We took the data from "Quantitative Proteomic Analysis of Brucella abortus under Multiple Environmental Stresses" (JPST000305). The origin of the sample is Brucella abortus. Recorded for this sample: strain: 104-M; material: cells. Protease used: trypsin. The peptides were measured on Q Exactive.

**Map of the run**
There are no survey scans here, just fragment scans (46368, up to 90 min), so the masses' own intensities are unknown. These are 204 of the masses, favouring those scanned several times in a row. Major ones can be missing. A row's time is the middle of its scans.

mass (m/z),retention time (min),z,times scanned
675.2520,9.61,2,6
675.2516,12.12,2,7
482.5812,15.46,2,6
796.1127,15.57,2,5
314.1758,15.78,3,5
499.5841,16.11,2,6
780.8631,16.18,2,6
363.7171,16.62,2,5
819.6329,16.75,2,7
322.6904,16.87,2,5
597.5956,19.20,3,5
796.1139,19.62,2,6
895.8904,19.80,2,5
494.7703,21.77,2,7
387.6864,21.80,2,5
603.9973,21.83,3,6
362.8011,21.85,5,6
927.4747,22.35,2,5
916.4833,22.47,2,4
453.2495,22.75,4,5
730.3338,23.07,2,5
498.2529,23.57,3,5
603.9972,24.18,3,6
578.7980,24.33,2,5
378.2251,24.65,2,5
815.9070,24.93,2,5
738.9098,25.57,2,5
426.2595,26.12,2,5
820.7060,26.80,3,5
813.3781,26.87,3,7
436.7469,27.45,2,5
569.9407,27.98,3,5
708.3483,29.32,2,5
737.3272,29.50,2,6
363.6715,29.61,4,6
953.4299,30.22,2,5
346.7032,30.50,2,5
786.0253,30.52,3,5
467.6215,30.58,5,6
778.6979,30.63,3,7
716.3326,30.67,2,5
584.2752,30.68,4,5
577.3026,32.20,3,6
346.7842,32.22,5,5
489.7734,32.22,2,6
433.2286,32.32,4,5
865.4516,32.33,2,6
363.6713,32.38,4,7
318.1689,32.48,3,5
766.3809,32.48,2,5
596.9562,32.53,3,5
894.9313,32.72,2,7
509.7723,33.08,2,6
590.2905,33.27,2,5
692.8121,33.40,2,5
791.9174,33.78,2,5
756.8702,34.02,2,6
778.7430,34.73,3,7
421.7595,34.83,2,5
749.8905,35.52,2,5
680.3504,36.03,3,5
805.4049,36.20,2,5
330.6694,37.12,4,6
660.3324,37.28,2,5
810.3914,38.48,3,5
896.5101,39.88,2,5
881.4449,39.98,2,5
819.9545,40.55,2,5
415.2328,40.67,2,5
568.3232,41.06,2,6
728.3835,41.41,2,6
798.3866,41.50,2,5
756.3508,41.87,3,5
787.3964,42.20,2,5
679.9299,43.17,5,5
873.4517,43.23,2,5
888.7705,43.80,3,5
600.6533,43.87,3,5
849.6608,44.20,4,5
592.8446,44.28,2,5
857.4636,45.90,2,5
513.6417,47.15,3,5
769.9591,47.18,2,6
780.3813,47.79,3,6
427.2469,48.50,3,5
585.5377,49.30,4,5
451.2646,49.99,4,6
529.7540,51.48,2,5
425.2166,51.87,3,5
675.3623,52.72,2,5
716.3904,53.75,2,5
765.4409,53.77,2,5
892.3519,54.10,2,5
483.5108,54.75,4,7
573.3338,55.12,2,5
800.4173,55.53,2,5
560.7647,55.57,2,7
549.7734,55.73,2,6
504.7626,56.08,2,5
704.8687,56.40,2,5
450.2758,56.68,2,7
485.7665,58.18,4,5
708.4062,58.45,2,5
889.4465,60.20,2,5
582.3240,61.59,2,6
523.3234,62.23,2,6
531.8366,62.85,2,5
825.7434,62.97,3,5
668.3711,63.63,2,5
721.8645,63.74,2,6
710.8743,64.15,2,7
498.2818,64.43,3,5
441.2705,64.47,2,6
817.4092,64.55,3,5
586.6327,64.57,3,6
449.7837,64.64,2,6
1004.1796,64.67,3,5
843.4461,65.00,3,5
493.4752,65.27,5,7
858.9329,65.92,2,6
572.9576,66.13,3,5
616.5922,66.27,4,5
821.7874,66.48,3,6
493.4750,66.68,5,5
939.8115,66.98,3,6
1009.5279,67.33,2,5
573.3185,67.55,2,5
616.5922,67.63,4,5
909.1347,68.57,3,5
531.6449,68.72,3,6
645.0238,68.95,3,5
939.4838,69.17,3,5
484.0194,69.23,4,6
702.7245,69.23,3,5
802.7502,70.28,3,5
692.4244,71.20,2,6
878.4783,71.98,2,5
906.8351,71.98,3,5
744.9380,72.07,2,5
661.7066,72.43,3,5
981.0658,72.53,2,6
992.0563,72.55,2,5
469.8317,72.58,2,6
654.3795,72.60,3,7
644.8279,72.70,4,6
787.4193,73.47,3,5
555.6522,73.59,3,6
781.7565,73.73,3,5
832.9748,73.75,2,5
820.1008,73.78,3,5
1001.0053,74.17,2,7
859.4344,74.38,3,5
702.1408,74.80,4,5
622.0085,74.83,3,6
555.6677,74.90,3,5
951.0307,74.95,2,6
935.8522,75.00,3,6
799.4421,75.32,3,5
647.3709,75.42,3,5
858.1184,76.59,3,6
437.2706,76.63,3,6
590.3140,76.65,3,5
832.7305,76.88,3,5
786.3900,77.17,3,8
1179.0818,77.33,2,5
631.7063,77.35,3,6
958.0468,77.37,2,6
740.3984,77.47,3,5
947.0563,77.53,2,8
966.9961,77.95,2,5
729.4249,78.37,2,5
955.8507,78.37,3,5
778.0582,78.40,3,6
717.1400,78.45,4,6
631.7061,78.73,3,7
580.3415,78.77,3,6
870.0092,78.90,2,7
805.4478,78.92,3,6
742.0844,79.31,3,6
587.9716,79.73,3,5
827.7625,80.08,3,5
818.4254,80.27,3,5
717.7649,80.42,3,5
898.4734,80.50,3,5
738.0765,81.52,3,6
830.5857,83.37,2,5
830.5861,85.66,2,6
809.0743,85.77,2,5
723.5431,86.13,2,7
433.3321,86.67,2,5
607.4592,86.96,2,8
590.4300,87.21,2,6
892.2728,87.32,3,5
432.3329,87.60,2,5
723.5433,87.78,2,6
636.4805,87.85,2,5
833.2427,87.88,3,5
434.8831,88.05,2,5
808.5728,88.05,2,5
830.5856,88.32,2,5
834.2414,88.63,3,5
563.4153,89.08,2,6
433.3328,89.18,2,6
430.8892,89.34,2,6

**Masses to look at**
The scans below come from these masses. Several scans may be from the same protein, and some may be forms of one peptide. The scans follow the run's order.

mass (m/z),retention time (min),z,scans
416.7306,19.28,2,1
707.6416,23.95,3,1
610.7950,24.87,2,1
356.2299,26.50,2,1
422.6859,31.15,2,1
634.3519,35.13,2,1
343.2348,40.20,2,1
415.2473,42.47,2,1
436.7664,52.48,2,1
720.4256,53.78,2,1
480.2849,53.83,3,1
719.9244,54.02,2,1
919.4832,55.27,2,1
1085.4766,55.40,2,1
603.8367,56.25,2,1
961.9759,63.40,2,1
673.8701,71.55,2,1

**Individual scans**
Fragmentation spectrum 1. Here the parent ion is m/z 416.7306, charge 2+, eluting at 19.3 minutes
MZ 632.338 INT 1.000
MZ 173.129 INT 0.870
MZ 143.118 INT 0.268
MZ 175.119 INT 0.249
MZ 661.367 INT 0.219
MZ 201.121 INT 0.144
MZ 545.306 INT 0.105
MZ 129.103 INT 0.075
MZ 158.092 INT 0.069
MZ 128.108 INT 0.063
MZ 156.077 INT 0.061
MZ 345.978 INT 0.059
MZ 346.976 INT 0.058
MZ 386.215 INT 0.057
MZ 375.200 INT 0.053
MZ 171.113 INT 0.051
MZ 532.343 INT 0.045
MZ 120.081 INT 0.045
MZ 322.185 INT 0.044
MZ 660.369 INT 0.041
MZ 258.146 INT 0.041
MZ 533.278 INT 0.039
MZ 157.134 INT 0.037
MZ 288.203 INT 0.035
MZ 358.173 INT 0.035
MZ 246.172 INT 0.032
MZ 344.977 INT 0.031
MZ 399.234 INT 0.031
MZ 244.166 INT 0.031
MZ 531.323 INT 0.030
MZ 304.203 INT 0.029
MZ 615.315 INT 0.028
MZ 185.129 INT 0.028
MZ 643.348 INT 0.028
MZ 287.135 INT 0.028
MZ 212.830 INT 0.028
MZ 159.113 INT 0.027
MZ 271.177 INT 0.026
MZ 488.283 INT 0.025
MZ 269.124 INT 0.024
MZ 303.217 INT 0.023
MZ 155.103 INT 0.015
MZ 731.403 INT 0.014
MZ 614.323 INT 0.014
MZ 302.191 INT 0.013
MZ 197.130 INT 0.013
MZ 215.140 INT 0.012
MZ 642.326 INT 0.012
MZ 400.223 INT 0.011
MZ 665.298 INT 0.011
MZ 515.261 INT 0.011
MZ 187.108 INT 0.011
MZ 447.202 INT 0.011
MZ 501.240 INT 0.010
Candidate peptides:
1. TVSGLAER, secure, 99%
Marked peaks:
MZ 632.338 INT 1.000 (y6)
MZ 173.129 INT 0.870 (a2)
MZ 143.118 INT 0.268 (internal GL-CO)
MZ 175.119 INT 0.249 (y1)
MZ 661.367 INT 0.219 (none)
MZ 201.121 INT 0.144 (b2)
MZ 545.306 INT 0.105 (y5)
MZ 129.103 INT 0.075 (none)
MZ 158.092 INT 0.069 (y1-NH3)
MZ 128.108 INT 0.063 (none)
MZ 156.077 INT 0.061 (none)
MZ 345.978 INT 0.059 (none)
MZ 346.976 INT 0.058 (none)
MZ 386.215 INT 0.057 (none)
MZ 375.200 INT 0.053 (y3)
MZ 171.113 INT 0.051 (internal GL)
MZ 532.343 INT 0.045 (none)
MZ 120.081 INT 0.045 (none)
MZ 322.185 INT 0.044 (none)
MZ 660.369 INT 0.041 (none)
MZ 258.146 INT 0.041 (internal SGL)
MZ 533.278 INT 0.039 (none)
MZ 157.134 INT 0.037 (internal LA-CO)
MZ 288.203 INT 0.035 (none)
MZ 358.173 INT 0.035 (y3-NH3)
MZ 246.172 INT 0.032 (none)
MZ 344.977 INT 0.031 (none)
MZ 399.234 INT 0.031 (none)
MZ 244.166 INT 0.031 (none)
MZ 531.323 INT 0.030 (none)
MZ 304.203 INT 0.029 (none)
MZ 615.315 INT 0.028 (y6-NH3)
MZ 185.129 INT 0.028 (internal LA)
MZ 643.348 INT 0.028 (none)
MZ 287.135 INT 0.028 (y2-NH3)
MZ 212.830 INT 0.028 (none)
MZ 159.113 INT 0.027 (internal VS-CO)
MZ 271.177 INT 0.026 (none)
MZ 488.283 INT 0.025 (y4)
MZ 269.124 INT 0.024 (none)
MZ 303.217 INT 0.023 (none)
MZ 155.103 INT 0.015 (none)
MZ 731.403 INT 0.014 (y7)
MZ 614.323 INT 0.014 (y6-H2O)
MZ 302.191 INT 0.013 (none)
MZ 197.130 INT 0.013 (none)
MZ 215.140 INT 0.012 (none)
MZ 642.326 INT 0.012 (none)
MZ 400.223 INT 0.011 (none)
MZ 665.298 INT 0.011 (none)
MZ 515.261 INT 0.011 (none)
MZ 187.108 INT 0.011 (internal VS)
MZ 447.202 INT 0.011 (none)
MZ 501.240 INT 0.010 (none)

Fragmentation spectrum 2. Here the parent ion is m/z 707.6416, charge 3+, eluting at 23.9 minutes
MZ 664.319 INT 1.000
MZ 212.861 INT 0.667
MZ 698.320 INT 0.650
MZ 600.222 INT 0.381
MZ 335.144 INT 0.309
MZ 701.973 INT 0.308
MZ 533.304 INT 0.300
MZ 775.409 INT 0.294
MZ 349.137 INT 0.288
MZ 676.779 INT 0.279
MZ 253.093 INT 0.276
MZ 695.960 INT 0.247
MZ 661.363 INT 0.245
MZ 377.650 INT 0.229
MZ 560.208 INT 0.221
Candidate peptides:
1. HDYSGHGESGGDFNQGTISR, probable, 90%
Marked peaks:
MZ 664.319 INT 1.000 (none)
MZ 212.861 INT 0.667 (none)
MZ 698.320 INT 0.650 (none)
MZ 600.222 INT 0.381 (b12(2+))
MZ 335.144 INT 0.309 (none)
MZ 701.973 INT 0.308 (none)
MZ 533.304 INT 0.300 (y5)
MZ 775.409 INT 0.294 (y7)
MZ 349.137 INT 0.288 (b6(2+))
MZ 676.779 INT 0.279 (none)
MZ 253.093 INT 0.276 (b2)
MZ 695.960 INT 0.247 (none)
MZ 661.363 INT 0.245 (y6)
MZ 377.650 INT 0.229 (b7(2+))
MZ 560.208 INT 0.221 (b5)

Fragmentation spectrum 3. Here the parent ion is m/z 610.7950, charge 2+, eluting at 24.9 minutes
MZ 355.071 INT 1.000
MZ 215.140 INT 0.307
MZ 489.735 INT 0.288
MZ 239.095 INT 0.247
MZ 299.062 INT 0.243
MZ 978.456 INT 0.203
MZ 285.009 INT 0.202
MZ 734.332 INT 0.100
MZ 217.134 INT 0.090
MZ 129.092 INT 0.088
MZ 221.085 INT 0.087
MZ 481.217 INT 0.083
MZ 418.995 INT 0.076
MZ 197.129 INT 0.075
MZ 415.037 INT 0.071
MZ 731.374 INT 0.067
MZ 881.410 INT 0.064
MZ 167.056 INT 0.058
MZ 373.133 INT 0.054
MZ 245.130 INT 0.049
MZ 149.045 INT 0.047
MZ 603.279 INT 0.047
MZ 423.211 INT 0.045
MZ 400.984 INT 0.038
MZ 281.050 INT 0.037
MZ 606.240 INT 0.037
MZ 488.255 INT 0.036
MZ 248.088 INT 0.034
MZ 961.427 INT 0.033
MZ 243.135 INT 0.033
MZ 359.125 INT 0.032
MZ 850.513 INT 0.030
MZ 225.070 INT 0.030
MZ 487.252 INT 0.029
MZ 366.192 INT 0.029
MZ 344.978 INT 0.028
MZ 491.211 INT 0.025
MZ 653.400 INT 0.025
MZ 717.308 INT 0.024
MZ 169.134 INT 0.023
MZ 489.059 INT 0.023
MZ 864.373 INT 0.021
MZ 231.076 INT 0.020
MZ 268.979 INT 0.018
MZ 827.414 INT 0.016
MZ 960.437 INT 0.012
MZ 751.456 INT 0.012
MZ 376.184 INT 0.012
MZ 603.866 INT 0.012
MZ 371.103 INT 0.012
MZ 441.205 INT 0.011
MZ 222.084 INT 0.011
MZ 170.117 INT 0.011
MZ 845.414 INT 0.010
Candidate peptides:
1. EIPFKDDKND, secure, 99%
Marked peaks:
MZ 355.071 INT 1.000 (none)
MZ 215.140 INT 0.307 (a2)
MZ 489.735 INT 0.288 (y8(2+))
MZ 239.095 INT 0.247 (none)
MZ 299.062 INT 0.243 (none)
MZ 978.456 INT 0.203 (y8)
MZ 285.009 INT 0.202 (none)
MZ 734.332 INT 0.100 (y6)
MZ 217.134 INT 0.090 (none)
MZ 129.092 INT 0.088 (none)
MZ 221.085 INT 0.087 (none)
MZ 481.217 INT 0.083 (y8-NH3(2+))
MZ 418.995 INT 0.076 (none)
MZ 197.129 INT 0.075 (none)
MZ 415.037 INT 0.071 (none)
MZ 731.374 INT 0.067 (internal PFKDDK)
MZ 881.410 INT 0.064 (y7)
MZ 167.056 INT 0.058 (none)
MZ 373.133 INT 0.054 (none)
MZ 245.130 INT 0.049 (none)
MZ 149.045 INT 0.047 (none)
MZ 603.279 INT 0.047 (internal PFKDD)
MZ 423.211 INT 0.045 (b7(2+))
MZ 400.984 INT 0.038 (none)
MZ 281.050 INT 0.037 (none)
MZ 606.240 INT 0.037 (y5)
MZ 488.255 INT 0.036 (internal PFKD)
MZ 248.088 INT 0.034 (y2)
MZ 961.427 INT 0.033 (y8-NH3)
MZ 243.135 INT 0.033 (b2)
MZ 359.125 INT 0.032 (none)
MZ 850.513 INT 0.030 (none)
MZ 225.070 INT 0.030 (none)
MZ 487.252 INT 0.029 (b4)
MZ 366.192 INT 0.029 (none)
MZ 344.978 INT 0.028 (none)
MZ 491.211 INT 0.025 (y4)
MZ 653.400 INT 0.025 (none)
MZ 717.308 INT 0.024 (y6-NH3)
MZ 169.134 INT 0.023 (none)
MZ 489.059 INT 0.023 (none)
MZ 864.373 INT 0.021 (y7-NH3)
MZ 231.076 INT 0.020 (none)
MZ 268.979 INT 0.018 (none)
MZ 827.414 INT 0.016 (none)
MZ 960.437 INT 0.012 (y8-H2O)
MZ 751.456 INT 0.012 (none)
MZ 376.184 INT 0.012 (y3)
MZ 603.866 INT 0.012 (none)
MZ 371.103 INT 0.012 (none)
MZ 441.205 INT 0.011 (y7(2+))
MZ 222.084 INT 0.011 (none)
MZ 170.117 INT 0.011 (none)
MZ 845.414 INT 0.010 (b7)

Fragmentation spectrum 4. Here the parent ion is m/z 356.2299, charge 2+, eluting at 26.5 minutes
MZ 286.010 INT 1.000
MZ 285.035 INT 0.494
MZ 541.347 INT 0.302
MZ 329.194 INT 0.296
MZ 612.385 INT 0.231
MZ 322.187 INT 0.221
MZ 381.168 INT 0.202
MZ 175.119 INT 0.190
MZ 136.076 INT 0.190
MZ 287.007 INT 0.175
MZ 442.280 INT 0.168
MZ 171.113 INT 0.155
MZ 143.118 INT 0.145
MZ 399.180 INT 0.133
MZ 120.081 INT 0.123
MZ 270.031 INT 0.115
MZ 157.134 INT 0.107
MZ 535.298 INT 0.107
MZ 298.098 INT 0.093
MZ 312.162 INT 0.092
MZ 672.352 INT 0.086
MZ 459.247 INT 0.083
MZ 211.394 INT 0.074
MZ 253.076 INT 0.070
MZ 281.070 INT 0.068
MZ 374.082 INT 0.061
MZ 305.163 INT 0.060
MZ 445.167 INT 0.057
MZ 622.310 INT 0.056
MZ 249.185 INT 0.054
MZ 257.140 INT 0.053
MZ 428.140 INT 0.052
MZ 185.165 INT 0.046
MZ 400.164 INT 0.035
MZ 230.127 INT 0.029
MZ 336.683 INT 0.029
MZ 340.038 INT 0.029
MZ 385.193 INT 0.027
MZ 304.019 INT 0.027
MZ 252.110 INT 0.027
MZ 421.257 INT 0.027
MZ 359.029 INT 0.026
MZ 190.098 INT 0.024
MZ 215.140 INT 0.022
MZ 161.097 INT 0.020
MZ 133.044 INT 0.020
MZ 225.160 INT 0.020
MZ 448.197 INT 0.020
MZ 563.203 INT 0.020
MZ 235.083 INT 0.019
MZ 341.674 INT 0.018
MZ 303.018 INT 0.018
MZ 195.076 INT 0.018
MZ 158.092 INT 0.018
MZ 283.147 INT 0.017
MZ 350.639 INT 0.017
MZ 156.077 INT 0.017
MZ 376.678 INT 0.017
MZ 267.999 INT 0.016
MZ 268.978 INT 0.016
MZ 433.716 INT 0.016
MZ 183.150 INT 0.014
Candidate peptides:
1. VAVIPGR, secure, 99%
Marked peaks:
MZ 286.010 INT 1.000 (none)
MZ 285.035 INT 0.494 (none)
MZ 541.347 INT 0.302 (y5)
MZ 329.194 INT 0.296 (y3)
MZ 612.385 INT 0.231 (y6)
MZ 322.187 INT 0.221 (none)
MZ 381.168 INT 0.202 (none)
MZ 175.119 INT 0.190 (y1)
MZ 136.076 INT 0.190 (none)
MZ 287.007 INT 0.175 (none)
MZ 442.280 INT 0.168 (y4)
MZ 171.113 INT 0.155 (b2)
MZ 143.118 INT 0.145 (a2)
MZ 399.180 INT 0.133 (none)
MZ 120.081 INT 0.123 (none)
MZ 270.031 INT 0.115 (none)
MZ 157.134 INT 0.107 (none)
MZ 535.298 INT 0.107 (none)
MZ 298.098 INT 0.093 (none)
MZ 312.162 INT 0.092 (none)
MZ 672.352 INT 0.086 (none)
MZ 459.247 INT 0.083 (none)
MZ 211.394 INT 0.074 (none)
MZ 253.076 INT 0.070 (none)
MZ 281.070 INT 0.068 (none)
MZ 374.082 INT 0.061 (none)
MZ 305.163 INT 0.060 (none)
MZ 445.167 INT 0.057 (none)
MZ 622.310 INT 0.056 (none)
MZ 249.185 INT 0.054 (none)
MZ 257.140 INT 0.053 (none)
MZ 428.140 INT 0.052 (none)
MZ 185.165 INT 0.046 (none)
MZ 400.164 INT 0.035 (none)
MZ 230.127 INT 0.029 (none)
MZ 336.683 INT 0.029 (none)
MZ 340.038 INT 0.029 (none)
MZ 385.193 INT 0.027 (none)
MZ 304.019 INT 0.027 (none)
MZ 252.110 INT 0.027 (none)
MZ 421.257 INT 0.027 (none)
MZ 359.029 INT 0.026 (none)
MZ 190.098 INT 0.024 (none)
MZ 215.140 INT 0.022 (none)
MZ 161.097 INT 0.020 (none)
MZ 133.044 INT 0.020 (none)
MZ 225.160 INT 0.020 (none)
MZ 448.197 INT 0.020 (none)
MZ 563.203 INT 0.020 (none)
MZ 235.083 INT 0.019 (none)
MZ 341.674 INT 0.018 (none)
MZ 303.018 INT 0.018 (none)
MZ 195.076 INT 0.018 (none)
MZ 158.092 INT 0.018 (y1-NH3)
MZ 283.147 INT 0.017 (none)
MZ 350.639 INT 0.017 (none)
MZ 156.077 INT 0.017 (none)
MZ 376.678 INT 0.017 (none)
MZ 267.999 INT 0.016 (none)
MZ 268.978 INT 0.016 (none)
MZ 433.716 INT 0.016 (none)
MZ 183.150 INT 0.014 (none)

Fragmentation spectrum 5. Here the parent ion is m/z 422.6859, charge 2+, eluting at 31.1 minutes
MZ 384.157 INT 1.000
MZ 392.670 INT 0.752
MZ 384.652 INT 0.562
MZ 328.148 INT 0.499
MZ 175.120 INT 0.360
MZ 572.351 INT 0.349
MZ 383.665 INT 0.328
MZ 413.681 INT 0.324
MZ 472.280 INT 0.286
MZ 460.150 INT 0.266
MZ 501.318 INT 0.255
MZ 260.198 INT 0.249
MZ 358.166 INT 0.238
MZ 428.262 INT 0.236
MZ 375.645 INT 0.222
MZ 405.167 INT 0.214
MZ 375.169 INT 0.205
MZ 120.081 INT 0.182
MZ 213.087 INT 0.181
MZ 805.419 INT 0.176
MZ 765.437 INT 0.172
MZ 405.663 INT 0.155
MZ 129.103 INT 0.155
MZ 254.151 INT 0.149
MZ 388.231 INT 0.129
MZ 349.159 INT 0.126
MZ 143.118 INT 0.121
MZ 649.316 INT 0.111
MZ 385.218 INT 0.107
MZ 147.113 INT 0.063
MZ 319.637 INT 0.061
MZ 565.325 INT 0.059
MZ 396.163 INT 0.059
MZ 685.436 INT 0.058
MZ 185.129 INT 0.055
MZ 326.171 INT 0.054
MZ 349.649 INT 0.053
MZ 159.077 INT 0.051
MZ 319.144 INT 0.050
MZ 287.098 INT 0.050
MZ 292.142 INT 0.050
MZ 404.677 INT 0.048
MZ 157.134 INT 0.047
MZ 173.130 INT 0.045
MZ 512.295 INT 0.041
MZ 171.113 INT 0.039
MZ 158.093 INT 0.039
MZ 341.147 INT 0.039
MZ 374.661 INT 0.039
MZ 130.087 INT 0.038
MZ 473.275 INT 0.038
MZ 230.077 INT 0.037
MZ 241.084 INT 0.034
Candidate peptides: not identified

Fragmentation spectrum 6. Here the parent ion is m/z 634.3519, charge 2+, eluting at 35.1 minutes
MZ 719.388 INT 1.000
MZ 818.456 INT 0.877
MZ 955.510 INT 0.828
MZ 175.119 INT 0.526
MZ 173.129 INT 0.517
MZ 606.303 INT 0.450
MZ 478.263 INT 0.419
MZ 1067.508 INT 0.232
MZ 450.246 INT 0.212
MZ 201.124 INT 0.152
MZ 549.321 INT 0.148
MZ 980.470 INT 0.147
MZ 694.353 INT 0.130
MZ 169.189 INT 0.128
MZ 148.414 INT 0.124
Candidate peptides:
1. AAGIHVIMATQR, probable, 90%
Marked peaks:
MZ 719.388 INT 1.000 (y6)
MZ 818.456 INT 0.877 (y7)
MZ 955.510 INT 0.828 (y8)
MZ 175.119 INT 0.526 (y1)
MZ 173.129 INT 0.517 (none)
MZ 606.303 INT 0.450 (y5)
MZ 478.263 INT 0.419 (y8(2+))
MZ 1067.508 INT 0.232 (none)
MZ 450.246 INT 0.212 (b5)
MZ 201.124 INT 0.152 (none)
MZ 549.321 INT 0.148 (b6)
MZ 980.470 INT 0.147 (none)
MZ 694.353 INT 0.130 (none)
MZ 169.189 INT 0.128 (none)
MZ 148.414 INT 0.124 (none)

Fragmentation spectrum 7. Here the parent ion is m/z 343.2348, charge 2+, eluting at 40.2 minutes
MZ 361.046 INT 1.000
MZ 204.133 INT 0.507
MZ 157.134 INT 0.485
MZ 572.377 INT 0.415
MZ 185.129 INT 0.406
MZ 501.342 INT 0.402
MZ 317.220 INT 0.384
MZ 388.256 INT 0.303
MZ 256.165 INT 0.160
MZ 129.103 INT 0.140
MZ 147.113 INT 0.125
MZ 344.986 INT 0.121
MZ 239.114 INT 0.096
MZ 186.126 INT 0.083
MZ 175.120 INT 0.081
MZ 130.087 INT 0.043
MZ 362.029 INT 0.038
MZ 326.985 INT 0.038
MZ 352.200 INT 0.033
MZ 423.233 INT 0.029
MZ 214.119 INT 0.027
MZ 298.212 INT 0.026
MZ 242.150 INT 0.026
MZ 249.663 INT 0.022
Candidate peptides:
1. LALALGK, secure, 99%
Marked peaks:
MZ 361.046 INT 1.000 (none)
MZ 204.133 INT 0.507 (y2)
MZ 157.134 INT 0.485 (a2)
MZ 572.377 INT 0.415 (y6)
MZ 185.129 INT 0.406 (b2)
MZ 501.342 INT 0.402 (y5)
MZ 317.220 INT 0.384 (y3)
MZ 388.256 INT 0.303 (y4)
MZ 256.165 INT 0.160 (internal ALA)
MZ 129.103 INT 0.140 (y1-H2O)
MZ 147.113 INT 0.125 (y1)
MZ 344.986 INT 0.121 (none)
MZ 239.114 INT 0.096 (none)
MZ 186.126 INT 0.083 (y2-H2O)
MZ 175.120 INT 0.081 (none)
MZ 130.087 INT 0.043 (y1-NH3)
MZ 362.029 INT 0.038 (none)
MZ 326.985 INT 0.038 (none)
MZ 352.200 INT 0.033 (none)
MZ 423.233 INT 0.029 (none)
MZ 214.119 INT 0.027 (none)
MZ 298.212 INT 0.026 (b3)
MZ 242.150 INT 0.026 (internal ALG)
MZ 249.663 INT 0.022 (none)

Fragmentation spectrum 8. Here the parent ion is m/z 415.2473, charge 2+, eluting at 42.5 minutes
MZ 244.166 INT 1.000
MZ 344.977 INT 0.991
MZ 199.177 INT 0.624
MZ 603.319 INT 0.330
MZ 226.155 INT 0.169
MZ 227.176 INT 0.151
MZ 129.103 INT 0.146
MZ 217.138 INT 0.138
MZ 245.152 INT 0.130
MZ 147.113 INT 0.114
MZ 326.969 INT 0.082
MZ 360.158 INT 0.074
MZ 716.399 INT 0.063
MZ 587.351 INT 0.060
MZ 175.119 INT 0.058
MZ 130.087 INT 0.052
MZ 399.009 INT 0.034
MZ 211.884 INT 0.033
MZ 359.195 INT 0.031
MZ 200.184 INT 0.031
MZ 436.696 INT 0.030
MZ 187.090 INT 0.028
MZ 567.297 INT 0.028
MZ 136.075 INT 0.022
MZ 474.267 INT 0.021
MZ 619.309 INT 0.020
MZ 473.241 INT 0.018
Candidate peptides:
1. LIMIDPK, secure, 99%
Marked peaks:
MZ 244.166 INT 1.000 (y2)
MZ 344.977 INT 0.991 (none)
MZ 199.177 INT 0.624 (none)
MZ 603.319 INT 0.330 (y5)
MZ 226.155 INT 0.169 (y2-H2O)
MZ 227.176 INT 0.151 (b2)
MZ 129.103 INT 0.146 (y1-H2O)
MZ 217.138 INT 0.138 (none)
MZ 245.152 INT 0.130 (none)
MZ 147.113 INT 0.114 (y1)
MZ 326.969 INT 0.082 (none)
MZ 360.158 INT 0.074 (internal MID)
MZ 716.399 INT 0.063 (y6)
MZ 587.351 INT 0.060 (none)
MZ 175.119 INT 0.058 (none)
MZ 130.087 INT 0.052 (y1-NH3)
MZ 399.009 INT 0.034 (none)
MZ 211.884 INT 0.033 (none)
MZ 359.195 INT 0.031 (y3)
MZ 200.184 INT 0.031 (none)
MZ 436.696 INT 0.030 (none)
MZ 187.090 INT 0.028 (none)
MZ 567.297 INT 0.028 (none)
MZ 136.075 INT 0.022 (none)
MZ 474.267 INT 0.021 (none)
MZ 619.309 INT 0.020 (none)
MZ 473.241 INT 0.018 (internal IMID)

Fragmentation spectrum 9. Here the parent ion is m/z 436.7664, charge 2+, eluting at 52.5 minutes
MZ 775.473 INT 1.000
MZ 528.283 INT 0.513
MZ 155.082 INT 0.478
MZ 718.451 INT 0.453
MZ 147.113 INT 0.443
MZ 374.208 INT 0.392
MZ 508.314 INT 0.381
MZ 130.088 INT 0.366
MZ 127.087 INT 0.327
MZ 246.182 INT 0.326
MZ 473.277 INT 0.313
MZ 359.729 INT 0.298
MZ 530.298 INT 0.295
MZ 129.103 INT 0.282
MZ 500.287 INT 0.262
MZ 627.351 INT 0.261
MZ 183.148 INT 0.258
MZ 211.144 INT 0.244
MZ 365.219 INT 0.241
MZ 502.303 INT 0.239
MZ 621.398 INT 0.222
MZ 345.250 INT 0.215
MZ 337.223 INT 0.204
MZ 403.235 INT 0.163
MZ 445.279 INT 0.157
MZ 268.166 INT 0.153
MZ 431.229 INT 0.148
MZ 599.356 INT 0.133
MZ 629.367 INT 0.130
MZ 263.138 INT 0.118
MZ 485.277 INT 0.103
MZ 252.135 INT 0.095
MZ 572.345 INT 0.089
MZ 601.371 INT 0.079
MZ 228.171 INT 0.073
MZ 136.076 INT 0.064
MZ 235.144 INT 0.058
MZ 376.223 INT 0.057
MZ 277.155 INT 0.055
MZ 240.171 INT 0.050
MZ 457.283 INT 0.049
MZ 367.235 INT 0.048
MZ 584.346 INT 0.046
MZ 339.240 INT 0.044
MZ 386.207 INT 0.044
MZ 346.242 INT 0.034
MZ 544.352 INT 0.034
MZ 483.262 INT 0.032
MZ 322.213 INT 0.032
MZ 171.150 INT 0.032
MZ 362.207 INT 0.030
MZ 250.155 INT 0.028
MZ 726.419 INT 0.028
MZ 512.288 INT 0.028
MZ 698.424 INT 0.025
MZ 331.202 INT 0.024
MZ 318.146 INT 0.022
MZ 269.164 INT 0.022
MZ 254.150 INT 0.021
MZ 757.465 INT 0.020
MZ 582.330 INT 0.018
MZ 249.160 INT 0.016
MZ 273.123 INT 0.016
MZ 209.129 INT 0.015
Candidate peptides: none found

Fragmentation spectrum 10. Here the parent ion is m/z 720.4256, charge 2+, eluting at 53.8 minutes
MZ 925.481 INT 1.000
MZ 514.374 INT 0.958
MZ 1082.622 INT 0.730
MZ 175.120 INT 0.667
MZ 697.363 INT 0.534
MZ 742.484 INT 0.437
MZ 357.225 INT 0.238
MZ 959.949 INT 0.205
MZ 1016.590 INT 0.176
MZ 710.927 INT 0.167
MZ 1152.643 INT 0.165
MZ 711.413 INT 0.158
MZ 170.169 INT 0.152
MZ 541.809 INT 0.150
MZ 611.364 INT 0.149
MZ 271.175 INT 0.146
Candidate peptides:
1. LSRPQDLDLLIR selected as M+1, probable, 85%
Marked peaks:
MZ 925.481 INT 1.000 (b8)
MZ 514.374 INT 0.958 (y4)
MZ 1082.622 INT 0.730 (y9)
MZ 175.120 INT 0.667 (y1)
MZ 697.363 INT 0.534 (b6)
MZ 742.484 INT 0.437 (y6)
MZ 357.225 INT 0.238 (b3)
MZ 959.949 INT 0.205 (none)
MZ 1016.590 INT 0.176 (none)
MZ 710.927 INT 0.167 (precursor-H2O(2+))
MZ 1152.643 INT 0.165 (none)
MZ 711.413 INT 0.158 (precursor-NH3(2+))
MZ 170.169 INT 0.152 (none)
MZ 541.809 INT 0.150 (y9(2+))
MZ 611.364 INT 0.149 (none)
MZ 271.175 INT 0.146 (y2-NH3)

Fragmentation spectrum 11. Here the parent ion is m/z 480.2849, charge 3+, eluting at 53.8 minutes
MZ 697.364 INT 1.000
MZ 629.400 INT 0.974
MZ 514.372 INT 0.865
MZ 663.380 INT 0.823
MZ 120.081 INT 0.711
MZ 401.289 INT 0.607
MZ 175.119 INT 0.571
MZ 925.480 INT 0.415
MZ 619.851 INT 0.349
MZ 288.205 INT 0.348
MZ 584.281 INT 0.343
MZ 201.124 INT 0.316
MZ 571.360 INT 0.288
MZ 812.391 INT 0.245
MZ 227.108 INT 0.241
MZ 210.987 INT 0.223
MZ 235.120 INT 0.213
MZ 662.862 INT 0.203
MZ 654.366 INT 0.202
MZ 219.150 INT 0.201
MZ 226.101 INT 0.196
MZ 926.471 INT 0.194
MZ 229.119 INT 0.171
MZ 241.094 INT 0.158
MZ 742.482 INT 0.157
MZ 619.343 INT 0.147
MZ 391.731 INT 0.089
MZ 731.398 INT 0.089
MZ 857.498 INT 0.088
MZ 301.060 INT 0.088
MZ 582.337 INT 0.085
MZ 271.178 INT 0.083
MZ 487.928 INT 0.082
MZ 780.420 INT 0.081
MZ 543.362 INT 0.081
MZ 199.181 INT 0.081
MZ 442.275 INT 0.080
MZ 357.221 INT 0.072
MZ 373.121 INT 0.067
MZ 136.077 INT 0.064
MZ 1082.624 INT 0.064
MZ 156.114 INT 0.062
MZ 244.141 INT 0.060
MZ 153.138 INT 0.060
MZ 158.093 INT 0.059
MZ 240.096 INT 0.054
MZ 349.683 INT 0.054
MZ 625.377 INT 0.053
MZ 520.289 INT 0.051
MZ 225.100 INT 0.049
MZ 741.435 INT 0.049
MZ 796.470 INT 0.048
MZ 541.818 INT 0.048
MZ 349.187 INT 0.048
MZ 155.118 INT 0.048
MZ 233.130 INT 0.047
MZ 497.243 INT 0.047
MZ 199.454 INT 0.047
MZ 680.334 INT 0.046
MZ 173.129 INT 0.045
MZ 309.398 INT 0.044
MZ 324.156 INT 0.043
Candidate peptides:
1. LSRPQDLDLLIR, secure, 99%
Marked peaks:
MZ 697.364 INT 1.000 (b6)
MZ 629.400 INT 0.974 (y5)
MZ 514.372 INT 0.865 (y4)
MZ 663.380 INT 0.823 (y11(2+))
MZ 120.081 INT 0.711 (none)
MZ 401.289 INT 0.607 (y3)
MZ 175.119 INT 0.571 (y1)
MZ 925.480 INT 0.415 (b8)
MZ 619.851 INT 0.349 (none)
MZ 288.205 INT 0.348 (y2)
MZ 584.281 INT 0.343 (none)
MZ 201.124 INT 0.316 (b2)
MZ 571.360 INT 0.288 (none)
MZ 812.391 INT 0.245 (none)
MZ 227.108 INT 0.241 (none)
MZ 210.987 INT 0.223 (none)
MZ 235.120 INT 0.213 (none)
MZ 662.862 INT 0.203 (none)
MZ 654.366 INT 0.202 (none)
MZ 219.150 INT 0.201 (none)
MZ 226.101 INT 0.196 (none)
MZ 926.471 INT 0.194 (none)
MZ 229.119 INT 0.171 (internal DL)
MZ 241.094 INT 0.158 (none)
MZ 742.482 INT 0.157 (y6)
MZ 619.343 INT 0.147 (none)
MZ 391.731 INT 0.089 (none)
MZ 731.398 INT 0.089 (none)
MZ 857.498 INT 0.088 (none)
MZ 301.060 INT 0.088 (none)
MZ 582.337 INT 0.085 (b5)
MZ 271.178 INT 0.083 (y2-NH3)
MZ 487.928 INT 0.082 (none)
MZ 780.420 INT 0.081 (none)
MZ 543.362 INT 0.081 (none)
MZ 199.181 INT 0.081 (none)
MZ 442.275 INT 0.080 (none)
MZ 357.221 INT 0.072 (b3)
MZ 373.121 INT 0.067 (none)
MZ 136.077 INT 0.064 (none)
MZ 1082.624 INT 0.064 (y9)
MZ 156.114 INT 0.062 (none)
MZ 244.141 INT 0.060 (internal SR)
MZ 153.138 INT 0.060 (none)
MZ 158.093 INT 0.059 (y1-NH3)
MZ 240.096 INT 0.054 (none)
MZ 349.683 INT 0.054 (none)
MZ 625.377 INT 0.053 (none)
MZ 520.289 INT 0.051 (none)
MZ 225.100 INT 0.049 (none)
MZ 741.435 INT 0.049 (none)
MZ 796.470 INT 0.048 (none)
MZ 541.818 INT 0.048 (y9(2+))
MZ 349.187 INT 0.048 (b6(2+))
MZ 155.118 INT 0.048 (none)
MZ 233.130 INT 0.047 (none)
MZ 497.243 INT 0.047 (none)
MZ 199.454 INT 0.047 (none)
MZ 680.334 INT 0.046 (b6-NH3)
MZ 173.129 INT 0.045 (a2)
MZ 309.398 INT 0.044 (none)
MZ 324.156 INT 0.043 (none)

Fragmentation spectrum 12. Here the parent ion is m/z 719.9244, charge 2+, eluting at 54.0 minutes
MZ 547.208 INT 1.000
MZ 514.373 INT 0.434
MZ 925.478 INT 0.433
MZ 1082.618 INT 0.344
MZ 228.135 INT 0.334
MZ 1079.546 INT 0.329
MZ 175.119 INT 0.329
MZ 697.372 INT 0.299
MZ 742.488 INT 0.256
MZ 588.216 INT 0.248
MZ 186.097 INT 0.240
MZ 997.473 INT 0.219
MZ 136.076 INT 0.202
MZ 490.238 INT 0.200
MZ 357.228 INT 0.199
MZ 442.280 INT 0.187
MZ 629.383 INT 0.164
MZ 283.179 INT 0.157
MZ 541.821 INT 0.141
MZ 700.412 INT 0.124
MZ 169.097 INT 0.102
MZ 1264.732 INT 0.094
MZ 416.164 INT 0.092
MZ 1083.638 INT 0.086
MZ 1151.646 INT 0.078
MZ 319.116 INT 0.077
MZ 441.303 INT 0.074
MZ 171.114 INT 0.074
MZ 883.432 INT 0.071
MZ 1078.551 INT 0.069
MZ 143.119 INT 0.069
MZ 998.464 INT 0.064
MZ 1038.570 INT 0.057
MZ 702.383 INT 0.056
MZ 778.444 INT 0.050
The same neutral mass as scan 11, at another charge and at about the same time. Recurring here: scan 11's b3, b6, b8, y1, y4, y6, y9 and y9(2+).
Candidate peptides:
1. LSRPQDLDLLIR, secure, 99%
Marked peaks:
MZ 547.208 INT 1.000 (none)
MZ 514.373 INT 0.434 (y4)
MZ 925.478 INT 0.433 (b8)
MZ 1082.618 INT 0.344 (y9)
MZ 228.135 INT 0.334 (none)
MZ 1079.546 INT 0.329 (none)
MZ 175.119 INT 0.329 (y1)
MZ 697.372 INT 0.299 (b6)
MZ 742.488 INT 0.256 (y6)
MZ 588.216 INT 0.248 (none)
MZ 186.097 INT 0.240 (none)
MZ 997.473 INT 0.219 (none)
MZ 136.076 INT 0.202 (none)
MZ 490.238 INT 0.200 (none)
MZ 357.228 INT 0.199 (b3)
MZ 442.280 INT 0.187 (none)
MZ 629.383 INT 0.164 (none)
MZ 283.179 INT 0.157 (none)
MZ 541.821 INT 0.141 (y9(2+))
MZ 700.412 INT 0.124 (none)
MZ 169.097 INT 0.102 (none)
MZ 1264.732 INT 0.094 (b11)
MZ 416.164 INT 0.092 (none)
MZ 1083.638 INT 0.086 (none)
MZ 1151.646 INT 0.078 (b10)
MZ 319.116 INT 0.077 (none)
MZ 441.303 INT 0.074 (none)
MZ 171.114 INT 0.074 (none)
MZ 883.432 INT 0.071 (none)
MZ 1078.551 INT 0.069 (none)
MZ 143.119 INT 0.069 (none)
MZ 998.464 INT 0.064 (none)
MZ 1038.570 INT 0.057 (b9)
MZ 702.383 INT 0.056 (none)
MZ 778.444 INT 0.050 (none)

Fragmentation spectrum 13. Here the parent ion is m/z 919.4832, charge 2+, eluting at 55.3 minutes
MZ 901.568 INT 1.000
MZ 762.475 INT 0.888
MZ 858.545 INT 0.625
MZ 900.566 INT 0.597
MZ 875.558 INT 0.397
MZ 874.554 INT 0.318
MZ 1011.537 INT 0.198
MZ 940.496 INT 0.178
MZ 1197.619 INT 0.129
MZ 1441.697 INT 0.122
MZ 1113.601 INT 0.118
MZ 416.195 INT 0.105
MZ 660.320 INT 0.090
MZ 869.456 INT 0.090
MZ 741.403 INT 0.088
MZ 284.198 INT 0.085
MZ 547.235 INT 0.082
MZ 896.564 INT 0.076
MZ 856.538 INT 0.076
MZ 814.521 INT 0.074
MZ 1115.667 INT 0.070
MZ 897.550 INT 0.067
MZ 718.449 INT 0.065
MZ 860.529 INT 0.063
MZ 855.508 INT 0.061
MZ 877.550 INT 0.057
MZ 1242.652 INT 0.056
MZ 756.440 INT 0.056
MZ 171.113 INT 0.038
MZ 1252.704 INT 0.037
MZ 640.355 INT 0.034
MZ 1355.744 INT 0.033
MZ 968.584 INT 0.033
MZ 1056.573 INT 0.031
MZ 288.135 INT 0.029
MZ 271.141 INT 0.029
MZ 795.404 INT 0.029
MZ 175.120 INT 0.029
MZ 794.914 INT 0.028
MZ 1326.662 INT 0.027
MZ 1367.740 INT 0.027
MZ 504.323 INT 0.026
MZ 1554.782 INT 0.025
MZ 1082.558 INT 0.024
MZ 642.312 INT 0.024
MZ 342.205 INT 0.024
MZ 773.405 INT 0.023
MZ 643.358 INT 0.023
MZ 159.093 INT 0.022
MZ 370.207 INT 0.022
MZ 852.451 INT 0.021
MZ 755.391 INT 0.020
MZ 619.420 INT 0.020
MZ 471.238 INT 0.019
Candidate peptides:
1. AVILDEWAAQTGHSALR, secure, 99%
Marked peaks:
MZ 901.568 INT 1.000 (none)
MZ 762.475 INT 0.888 (none)
MZ 858.545 INT 0.625 (none)
MZ 900.566 INT 0.597 (none)
MZ 875.558 INT 0.397 (none)
MZ 874.554 INT 0.318 (none)
MZ 1011.537 INT 0.198 (y10)
MZ 940.496 INT 0.178 (y9)
MZ 1197.619 INT 0.129 (y11)
MZ 1441.697 INT 0.122 (y13)
MZ 1113.601 INT 0.118 (none)
MZ 416.195 INT 0.105 (none)
MZ 660.320 INT 0.090 (none)
MZ 869.456 INT 0.090 (y8)
MZ 741.403 INT 0.088 (y7)
MZ 284.198 INT 0.085 (b3)
MZ 547.235 INT 0.082 (none)
MZ 896.564 INT 0.076 (none)
MZ 856.538 INT 0.076 (none)
MZ 814.521 INT 0.074 (none)
MZ 1115.667 INT 0.070 (none)
MZ 897.550 INT 0.067 (none)
MZ 718.449 INT 0.065 (none)
MZ 860.529 INT 0.063 (none)
MZ 855.508 INT 0.061 (none)
MZ 877.550 INT 0.057 (none)
MZ 1242.652 INT 0.056 (none)
MZ 756.440 INT 0.056 (none)
MZ 171.113 INT 0.038 (b2)
MZ 1252.704 INT 0.037 (none)
MZ 640.355 INT 0.034 (y6)
MZ 1355.744 INT 0.033 (none)
MZ 968.584 INT 0.033 (none)
MZ 1056.573 INT 0.031 (none)
MZ 288.135 INT 0.029 (none)
MZ 271.141 INT 0.029 (none)
MZ 795.404 INT 0.029 (none)
MZ 175.120 INT 0.029 (y1)
MZ 794.914 INT 0.028 (none)
MZ 1326.662 INT 0.027 (y12)
MZ 1367.740 INT 0.027 (none)
MZ 504.323 INT 0.026 (none)
MZ 1554.782 INT 0.025 (y14)
MZ 1082.558 INT 0.024 (none)
MZ 642.312 INT 0.024 (none)
MZ 342.205 INT 0.024 (none)
MZ 773.405 INT 0.023 (none)
MZ 643.358 INT 0.023 (none)
MZ 159.093 INT 0.022 (Imm-W)
MZ 370.207 INT 0.022 (none)
MZ 852.451 INT 0.021 (none)
MZ 755.391 INT 0.020 (none)
MZ 619.420 INT 0.020 (none)
MZ 471.238 INT 0.019 (none)
Further peaks fit a co-eluting peptide: TPVTADHFLVLGPAGSVR (2+), giving y7 643.36, y8 756.44, y9 855.51, y11 1115.67, y13 1367.74

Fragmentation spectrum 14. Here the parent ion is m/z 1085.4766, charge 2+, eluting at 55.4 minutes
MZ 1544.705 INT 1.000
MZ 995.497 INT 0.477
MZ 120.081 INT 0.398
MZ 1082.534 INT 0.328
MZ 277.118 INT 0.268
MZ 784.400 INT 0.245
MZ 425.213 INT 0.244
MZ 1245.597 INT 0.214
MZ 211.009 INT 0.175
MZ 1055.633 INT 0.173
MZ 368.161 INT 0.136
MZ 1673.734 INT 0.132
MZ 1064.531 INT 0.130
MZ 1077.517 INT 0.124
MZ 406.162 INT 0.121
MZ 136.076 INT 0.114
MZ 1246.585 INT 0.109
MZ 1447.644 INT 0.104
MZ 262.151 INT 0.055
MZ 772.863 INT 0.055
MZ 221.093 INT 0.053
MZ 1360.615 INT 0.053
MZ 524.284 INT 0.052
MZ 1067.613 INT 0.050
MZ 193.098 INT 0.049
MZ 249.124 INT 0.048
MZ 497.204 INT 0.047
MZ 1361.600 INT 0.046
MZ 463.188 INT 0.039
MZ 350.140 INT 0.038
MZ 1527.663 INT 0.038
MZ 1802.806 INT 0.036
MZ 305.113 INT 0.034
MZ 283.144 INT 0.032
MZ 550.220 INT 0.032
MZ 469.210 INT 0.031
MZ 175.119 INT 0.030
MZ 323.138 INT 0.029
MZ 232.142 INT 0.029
Candidate peptides:
1. GYFEEPSDYSPNPYVYSR, secure, 99%
Marked peaks:
MZ 1544.705 INT 1.000 (y13)
MZ 995.497 INT 0.477 (y8)
MZ 120.081 INT 0.398 (Imm-F)
MZ 1082.534 INT 0.328 (y9)
MZ 277.118 INT 0.268 (internal FE)
MZ 784.400 INT 0.245 (y6)
MZ 425.213 INT 0.244 (y3)
MZ 1245.597 INT 0.214 (y10)
MZ 211.009 INT 0.175 (none)
MZ 1055.633 INT 0.173 (none)
MZ 368.161 INT 0.136 (b3)
MZ 1673.734 INT 0.132 (y14)
MZ 1064.531 INT 0.130 (y9-H2O)
MZ 1077.517 INT 0.124 (none)
MZ 406.162 INT 0.121 (internal FEE)
MZ 136.076 INT 0.114 (Imm-Y)
MZ 1246.585 INT 0.109 (none)
MZ 1447.644 INT 0.104 (y12)
MZ 262.151 INT 0.055 (y2)
MZ 772.863 INT 0.055 (y13(2+))
MZ 221.093 INT 0.053 (b2)
MZ 1360.615 INT 0.053 (y11)
MZ 524.284 INT 0.052 (y4)
MZ 1067.613 INT 0.050 (none)
MZ 193.098 INT 0.049 (a2)
MZ 249.124 INT 0.048 (internal FE-CO)
MZ 497.204 INT 0.047 (b4)
MZ 1361.600 INT 0.046 (none)
MZ 463.188 INT 0.039 (none)
MZ 350.140 INT 0.038 (none)
MZ 1527.663 INT 0.038 (y13-NH3)
MZ 1802.806 INT 0.036 (y15)
MZ 305.113 INT 0.034 (none)
MZ 283.144 INT 0.032 (none)
MZ 550.220 INT 0.032 (none)
MZ 469.210 INT 0.031 (a4)
MZ 175.119 INT 0.030 (y1)
MZ 323.138 INT 0.029 (none)
MZ 232.142 INT 0.029 (none)

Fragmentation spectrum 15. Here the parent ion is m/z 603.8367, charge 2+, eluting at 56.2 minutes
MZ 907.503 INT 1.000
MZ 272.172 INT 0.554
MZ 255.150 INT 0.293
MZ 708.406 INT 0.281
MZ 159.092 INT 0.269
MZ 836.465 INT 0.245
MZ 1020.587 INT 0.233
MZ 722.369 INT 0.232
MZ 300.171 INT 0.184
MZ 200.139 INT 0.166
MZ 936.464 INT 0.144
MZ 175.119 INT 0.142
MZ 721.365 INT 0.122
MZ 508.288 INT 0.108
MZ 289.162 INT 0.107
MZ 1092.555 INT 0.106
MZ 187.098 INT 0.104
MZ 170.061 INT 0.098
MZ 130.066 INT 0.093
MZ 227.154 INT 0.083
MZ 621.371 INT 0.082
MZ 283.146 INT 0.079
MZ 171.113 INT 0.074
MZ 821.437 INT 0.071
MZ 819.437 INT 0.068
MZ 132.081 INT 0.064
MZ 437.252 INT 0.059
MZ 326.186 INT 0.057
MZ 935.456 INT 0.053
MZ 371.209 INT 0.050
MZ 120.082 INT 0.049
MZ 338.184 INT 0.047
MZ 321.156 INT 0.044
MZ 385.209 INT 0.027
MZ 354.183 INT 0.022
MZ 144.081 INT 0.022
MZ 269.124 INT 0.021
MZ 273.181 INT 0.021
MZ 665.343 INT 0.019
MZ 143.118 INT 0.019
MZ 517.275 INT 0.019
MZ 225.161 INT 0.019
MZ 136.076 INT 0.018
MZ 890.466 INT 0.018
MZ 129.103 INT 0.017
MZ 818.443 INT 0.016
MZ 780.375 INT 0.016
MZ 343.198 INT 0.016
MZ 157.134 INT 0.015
Candidate peptides:
1. WLAQSLAVYR, secure, 99%
Marked peaks:
MZ 907.503 INT 1.000 (y8)
MZ 272.172 INT 0.554 (none)
MZ 255.150 INT 0.293 (none)
MZ 708.406 INT 0.281 (y6)
MZ 159.092 INT 0.269 (Imm-W)
MZ 836.465 INT 0.245 (y7)
MZ 1020.587 INT 0.233 (y9)
MZ 722.369 INT 0.232 (none)
MZ 300.171 INT 0.184 (b2)
MZ 200.139 INT 0.166 (none)
MZ 936.464 INT 0.144 (none)
MZ 175.119 INT 0.142 (y1)
MZ 721.365 INT 0.122 (none)
MZ 508.288 INT 0.108 (y4)
MZ 289.162 INT 0.107 (none)
MZ 1092.555 INT 0.106 (none)
MZ 187.098 INT 0.104 (none)
MZ 170.061 INT 0.098 (none)
MZ 130.066 INT 0.093 (none)
MZ 227.154 INT 0.083 (none)
MZ 621.371 INT 0.082 (y5)
MZ 283.146 INT 0.079 (none)
MZ 171.113 INT 0.074 (internal AV)
MZ 821.437 INT 0.071 (none)
MZ 819.437 INT 0.068 (y7-NH3)
MZ 132.081 INT 0.064 (none)
MZ 437.252 INT 0.059 (y3)
MZ 326.186 INT 0.057 (none)
MZ 935.456 INT 0.053 (none)
MZ 371.209 INT 0.050 (b3)
MZ 120.082 INT 0.049 (none)
MZ 338.184 INT 0.047 (y2)
MZ 321.156 INT 0.044 (y2-NH3)
MZ 385.209 INT 0.027 (none)
MZ 354.183 INT 0.022 (none)
MZ 144.081 INT 0.022 (none)
MZ 269.124 INT 0.021 (none)
MZ 273.181 INT 0.021 (none)
MZ 665.343 INT 0.019 (none)
MZ 143.118 INT 0.019 (internal AV-CO)
MZ 517.275 INT 0.019 (none)
MZ 225.161 INT 0.019 (none)
MZ 136.076 INT 0.018 (Imm-Y)
MZ 890.466 INT 0.018 (none)
MZ 129.103 INT 0.017 (none)
MZ 818.443 INT 0.016 (none)
MZ 780.375 INT 0.016 (none)
MZ 343.198 INT 0.016 (none)
MZ 157.134 INT 0.015 (none)

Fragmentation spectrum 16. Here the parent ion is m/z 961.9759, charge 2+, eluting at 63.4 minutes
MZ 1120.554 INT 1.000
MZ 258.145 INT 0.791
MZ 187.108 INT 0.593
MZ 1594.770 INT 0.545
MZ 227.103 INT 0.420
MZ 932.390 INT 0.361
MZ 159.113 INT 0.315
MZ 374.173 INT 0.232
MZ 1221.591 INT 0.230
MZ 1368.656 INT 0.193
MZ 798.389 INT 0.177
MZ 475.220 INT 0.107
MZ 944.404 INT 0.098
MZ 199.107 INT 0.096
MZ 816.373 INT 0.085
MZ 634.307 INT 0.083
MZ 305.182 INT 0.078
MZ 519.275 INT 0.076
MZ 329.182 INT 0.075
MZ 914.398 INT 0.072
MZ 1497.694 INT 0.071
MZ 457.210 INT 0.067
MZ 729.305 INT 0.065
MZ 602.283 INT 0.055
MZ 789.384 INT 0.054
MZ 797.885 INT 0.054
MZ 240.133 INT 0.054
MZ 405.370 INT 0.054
Candidate peptides:
1. SVAAPEFTPEFIDVDGTK, secure, 99%
Marked peaks:
MZ 1120.554 INT 1.000 (y10)
MZ 258.145 INT 0.791 (b3)
MZ 187.108 INT 0.593 (b2)
MZ 1594.770 INT 0.545 (y14)
MZ 227.103 INT 0.420 (internal PE)
MZ 932.390 INT 0.361 (none)
MZ 159.113 INT 0.315 (a2)
MZ 374.173 INT 0.232 (internal PEF)
MZ 1221.591 INT 0.230 (y11)
MZ 1368.656 INT 0.193 (y12)
MZ 798.389 INT 0.177 (none)
MZ 475.220 INT 0.107 (internal PEFT)
MZ 944.404 INT 0.098 (none)
MZ 199.107 INT 0.096 (internal TP)
MZ 816.373 INT 0.085 (none)
MZ 634.307 INT 0.083 (y6)
MZ 305.182 INT 0.078 (y3)
MZ 519.275 INT 0.076 (y5)
MZ 329.182 INT 0.075 (b4)
MZ 914.398 INT 0.072 (none)
MZ 1497.694 INT 0.071 (y13)
MZ 457.210 INT 0.067 (none)
MZ 729.305 INT 0.065 (none)
MZ 602.283 INT 0.055 (internal PEFID)
MZ 789.384 INT 0.054 (y14-NH3(2+))
MZ 797.885 INT 0.054 (y14(2+))
MZ 240.133 INT 0.054 (b3-H2O)
MZ 405.370 INT 0.054 (none)

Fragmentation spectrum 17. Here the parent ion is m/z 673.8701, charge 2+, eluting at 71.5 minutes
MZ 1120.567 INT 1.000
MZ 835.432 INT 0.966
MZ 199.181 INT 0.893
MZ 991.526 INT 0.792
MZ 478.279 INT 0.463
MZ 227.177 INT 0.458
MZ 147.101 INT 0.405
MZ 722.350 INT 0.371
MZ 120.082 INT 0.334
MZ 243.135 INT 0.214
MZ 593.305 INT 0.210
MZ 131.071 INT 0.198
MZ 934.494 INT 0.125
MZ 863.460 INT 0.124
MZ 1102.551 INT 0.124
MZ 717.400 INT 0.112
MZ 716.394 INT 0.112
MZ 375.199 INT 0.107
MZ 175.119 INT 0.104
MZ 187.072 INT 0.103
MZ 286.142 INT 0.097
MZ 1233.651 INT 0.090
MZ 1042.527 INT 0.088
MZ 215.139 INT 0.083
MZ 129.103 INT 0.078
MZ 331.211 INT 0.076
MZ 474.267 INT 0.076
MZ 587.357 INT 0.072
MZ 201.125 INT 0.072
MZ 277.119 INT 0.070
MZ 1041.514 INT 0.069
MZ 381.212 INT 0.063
Candidate peptides:
1. LLEGVLEDFGVR, secure, 99%
Marked peaks:
MZ 1120.567 INT 1.000 (y10)
MZ 835.432 INT 0.966 (y7)
MZ 199.181 INT 0.893 (a2)
MZ 991.526 INT 0.792 (y9)
MZ 478.279 INT 0.463 (y4)
MZ 227.177 INT 0.458 (b2)
MZ 147.101 INT 0.405 (none)
MZ 722.350 INT 0.371 (y6)
MZ 120.082 INT 0.334 (Imm-F)
MZ 243.135 INT 0.214 (internal LE)
MZ 593.305 INT 0.210 (y5)
MZ 131.071 INT 0.198 (none)
MZ 934.494 INT 0.125 (y8)
MZ 863.460 INT 0.124 (none)
MZ 1102.551 INT 0.124 (y10-H2O)
MZ 717.400 INT 0.112 (none)
MZ 716.394 INT 0.112 (none)
MZ 375.199 INT 0.107 (none)
MZ 175.119 INT 0.104 (y1)
MZ 187.072 INT 0.103 (internal EG)
MZ 286.142 INT 0.097 (internal EGV)
MZ 1233.651 INT 0.090 (y11)
MZ 1042.527 INT 0.088 (none)
MZ 215.139 INT 0.083 (internal LE-CO)
MZ 129.103 INT 0.078 (none)
MZ 331.211 INT 0.076 (y3)
MZ 474.267 INT 0.076 (none)
MZ 587.357 INT 0.072 (none)
MZ 201.125 INT 0.072 (none)
MZ 277.119 INT 0.070 (none)
MZ 1041.514 INT 0.069 (none)
MZ 381.212 INT 0.063 (none)
Further peaks fit a co-eluting peptide: KAGADIVGAEELFEIVNGGK (3+), giving y4 375.20, y5 474.27, y6 587.36, y7 716.39, y8 863.46

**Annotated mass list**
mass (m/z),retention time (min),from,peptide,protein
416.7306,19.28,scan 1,TVSGLAER,"Palmitoyl-protein thioesterase ABHD10, mitochondrial (Q57AE6)"
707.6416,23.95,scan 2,HDYSGHGESGGDFNQGTISR,"Palmitoyl-protein thioesterase ABHD10, mitochondrial (Q57AE6)"
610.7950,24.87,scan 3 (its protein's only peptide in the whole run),EIPFKDDKND,ccoQ (rests on one peptide)
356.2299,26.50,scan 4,VAVIPGR,DNA translocase FtsK (Q57B00)
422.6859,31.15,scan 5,unassigned,-
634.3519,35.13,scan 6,AAGIHVIMATQR,DNA translocase FtsK (Q57B00)
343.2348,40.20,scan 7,LALALGK,DNA translocase FtsK (Q57B00)
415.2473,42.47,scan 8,LIMIDPK,DNA translocase FtsK (Q57B00)
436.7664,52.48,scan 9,unassigned,-
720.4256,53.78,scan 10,LSRPQDLDLLIR selected as M+1,"Palmitoyl-protein thioesterase ABHD10, mitochondrial (Q57AE6)"
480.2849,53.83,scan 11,LSRPQDLDLLIR,"Palmitoyl-protein thioesterase ABHD10, mitochondrial (Q57AE6)"
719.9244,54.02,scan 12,LSRPQDLDLLIR,"Palmitoyl-protein thioesterase ABHD10, mitochondrial (Q57AE6)"
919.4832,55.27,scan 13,AVILDEWAAQTGHSALR,"Palmitoyl-protein thioesterase ABHD10, mitochondrial (Q57AE6)"
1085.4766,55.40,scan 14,GYFEEPSDYSPNPYVYSR,"Palmitoyl-protein thioesterase ABHD10, mitochondrial (Q57AE6)"
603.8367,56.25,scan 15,WLAQSLAVYR,"Palmitoyl-protein thioesterase ABHD10, mitochondrial (Q57AE6)"
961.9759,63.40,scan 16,SVAAPEFTPEFIDVDGTK,"Palmitoyl-protein thioesterase ABHD10, mitochondrial (Q57AE6)"
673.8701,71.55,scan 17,LLEGVLEDFGVR,DNA translocase FtsK (Q57B00)

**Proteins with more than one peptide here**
- Scans 1, 2, 10, 11, 12, 13, 14, 15 and 16: 7 peptides of Palmitoyl-protein thioesterase ABHD10, mitochondrial (BruAb1_2091, Q57AE6). These scans cover residues 2-19, 48-94, 160-177 and 239-258 of its 263 residues.
- Scans 4, 6, 7, 8 and 17: 5 peptides of DNA translocase FtsK (BruAb1_1872, Q57B00). These scans cover residues 383-394, 440-446, 479-485, 534-540 and 668-679 of its 854 residues.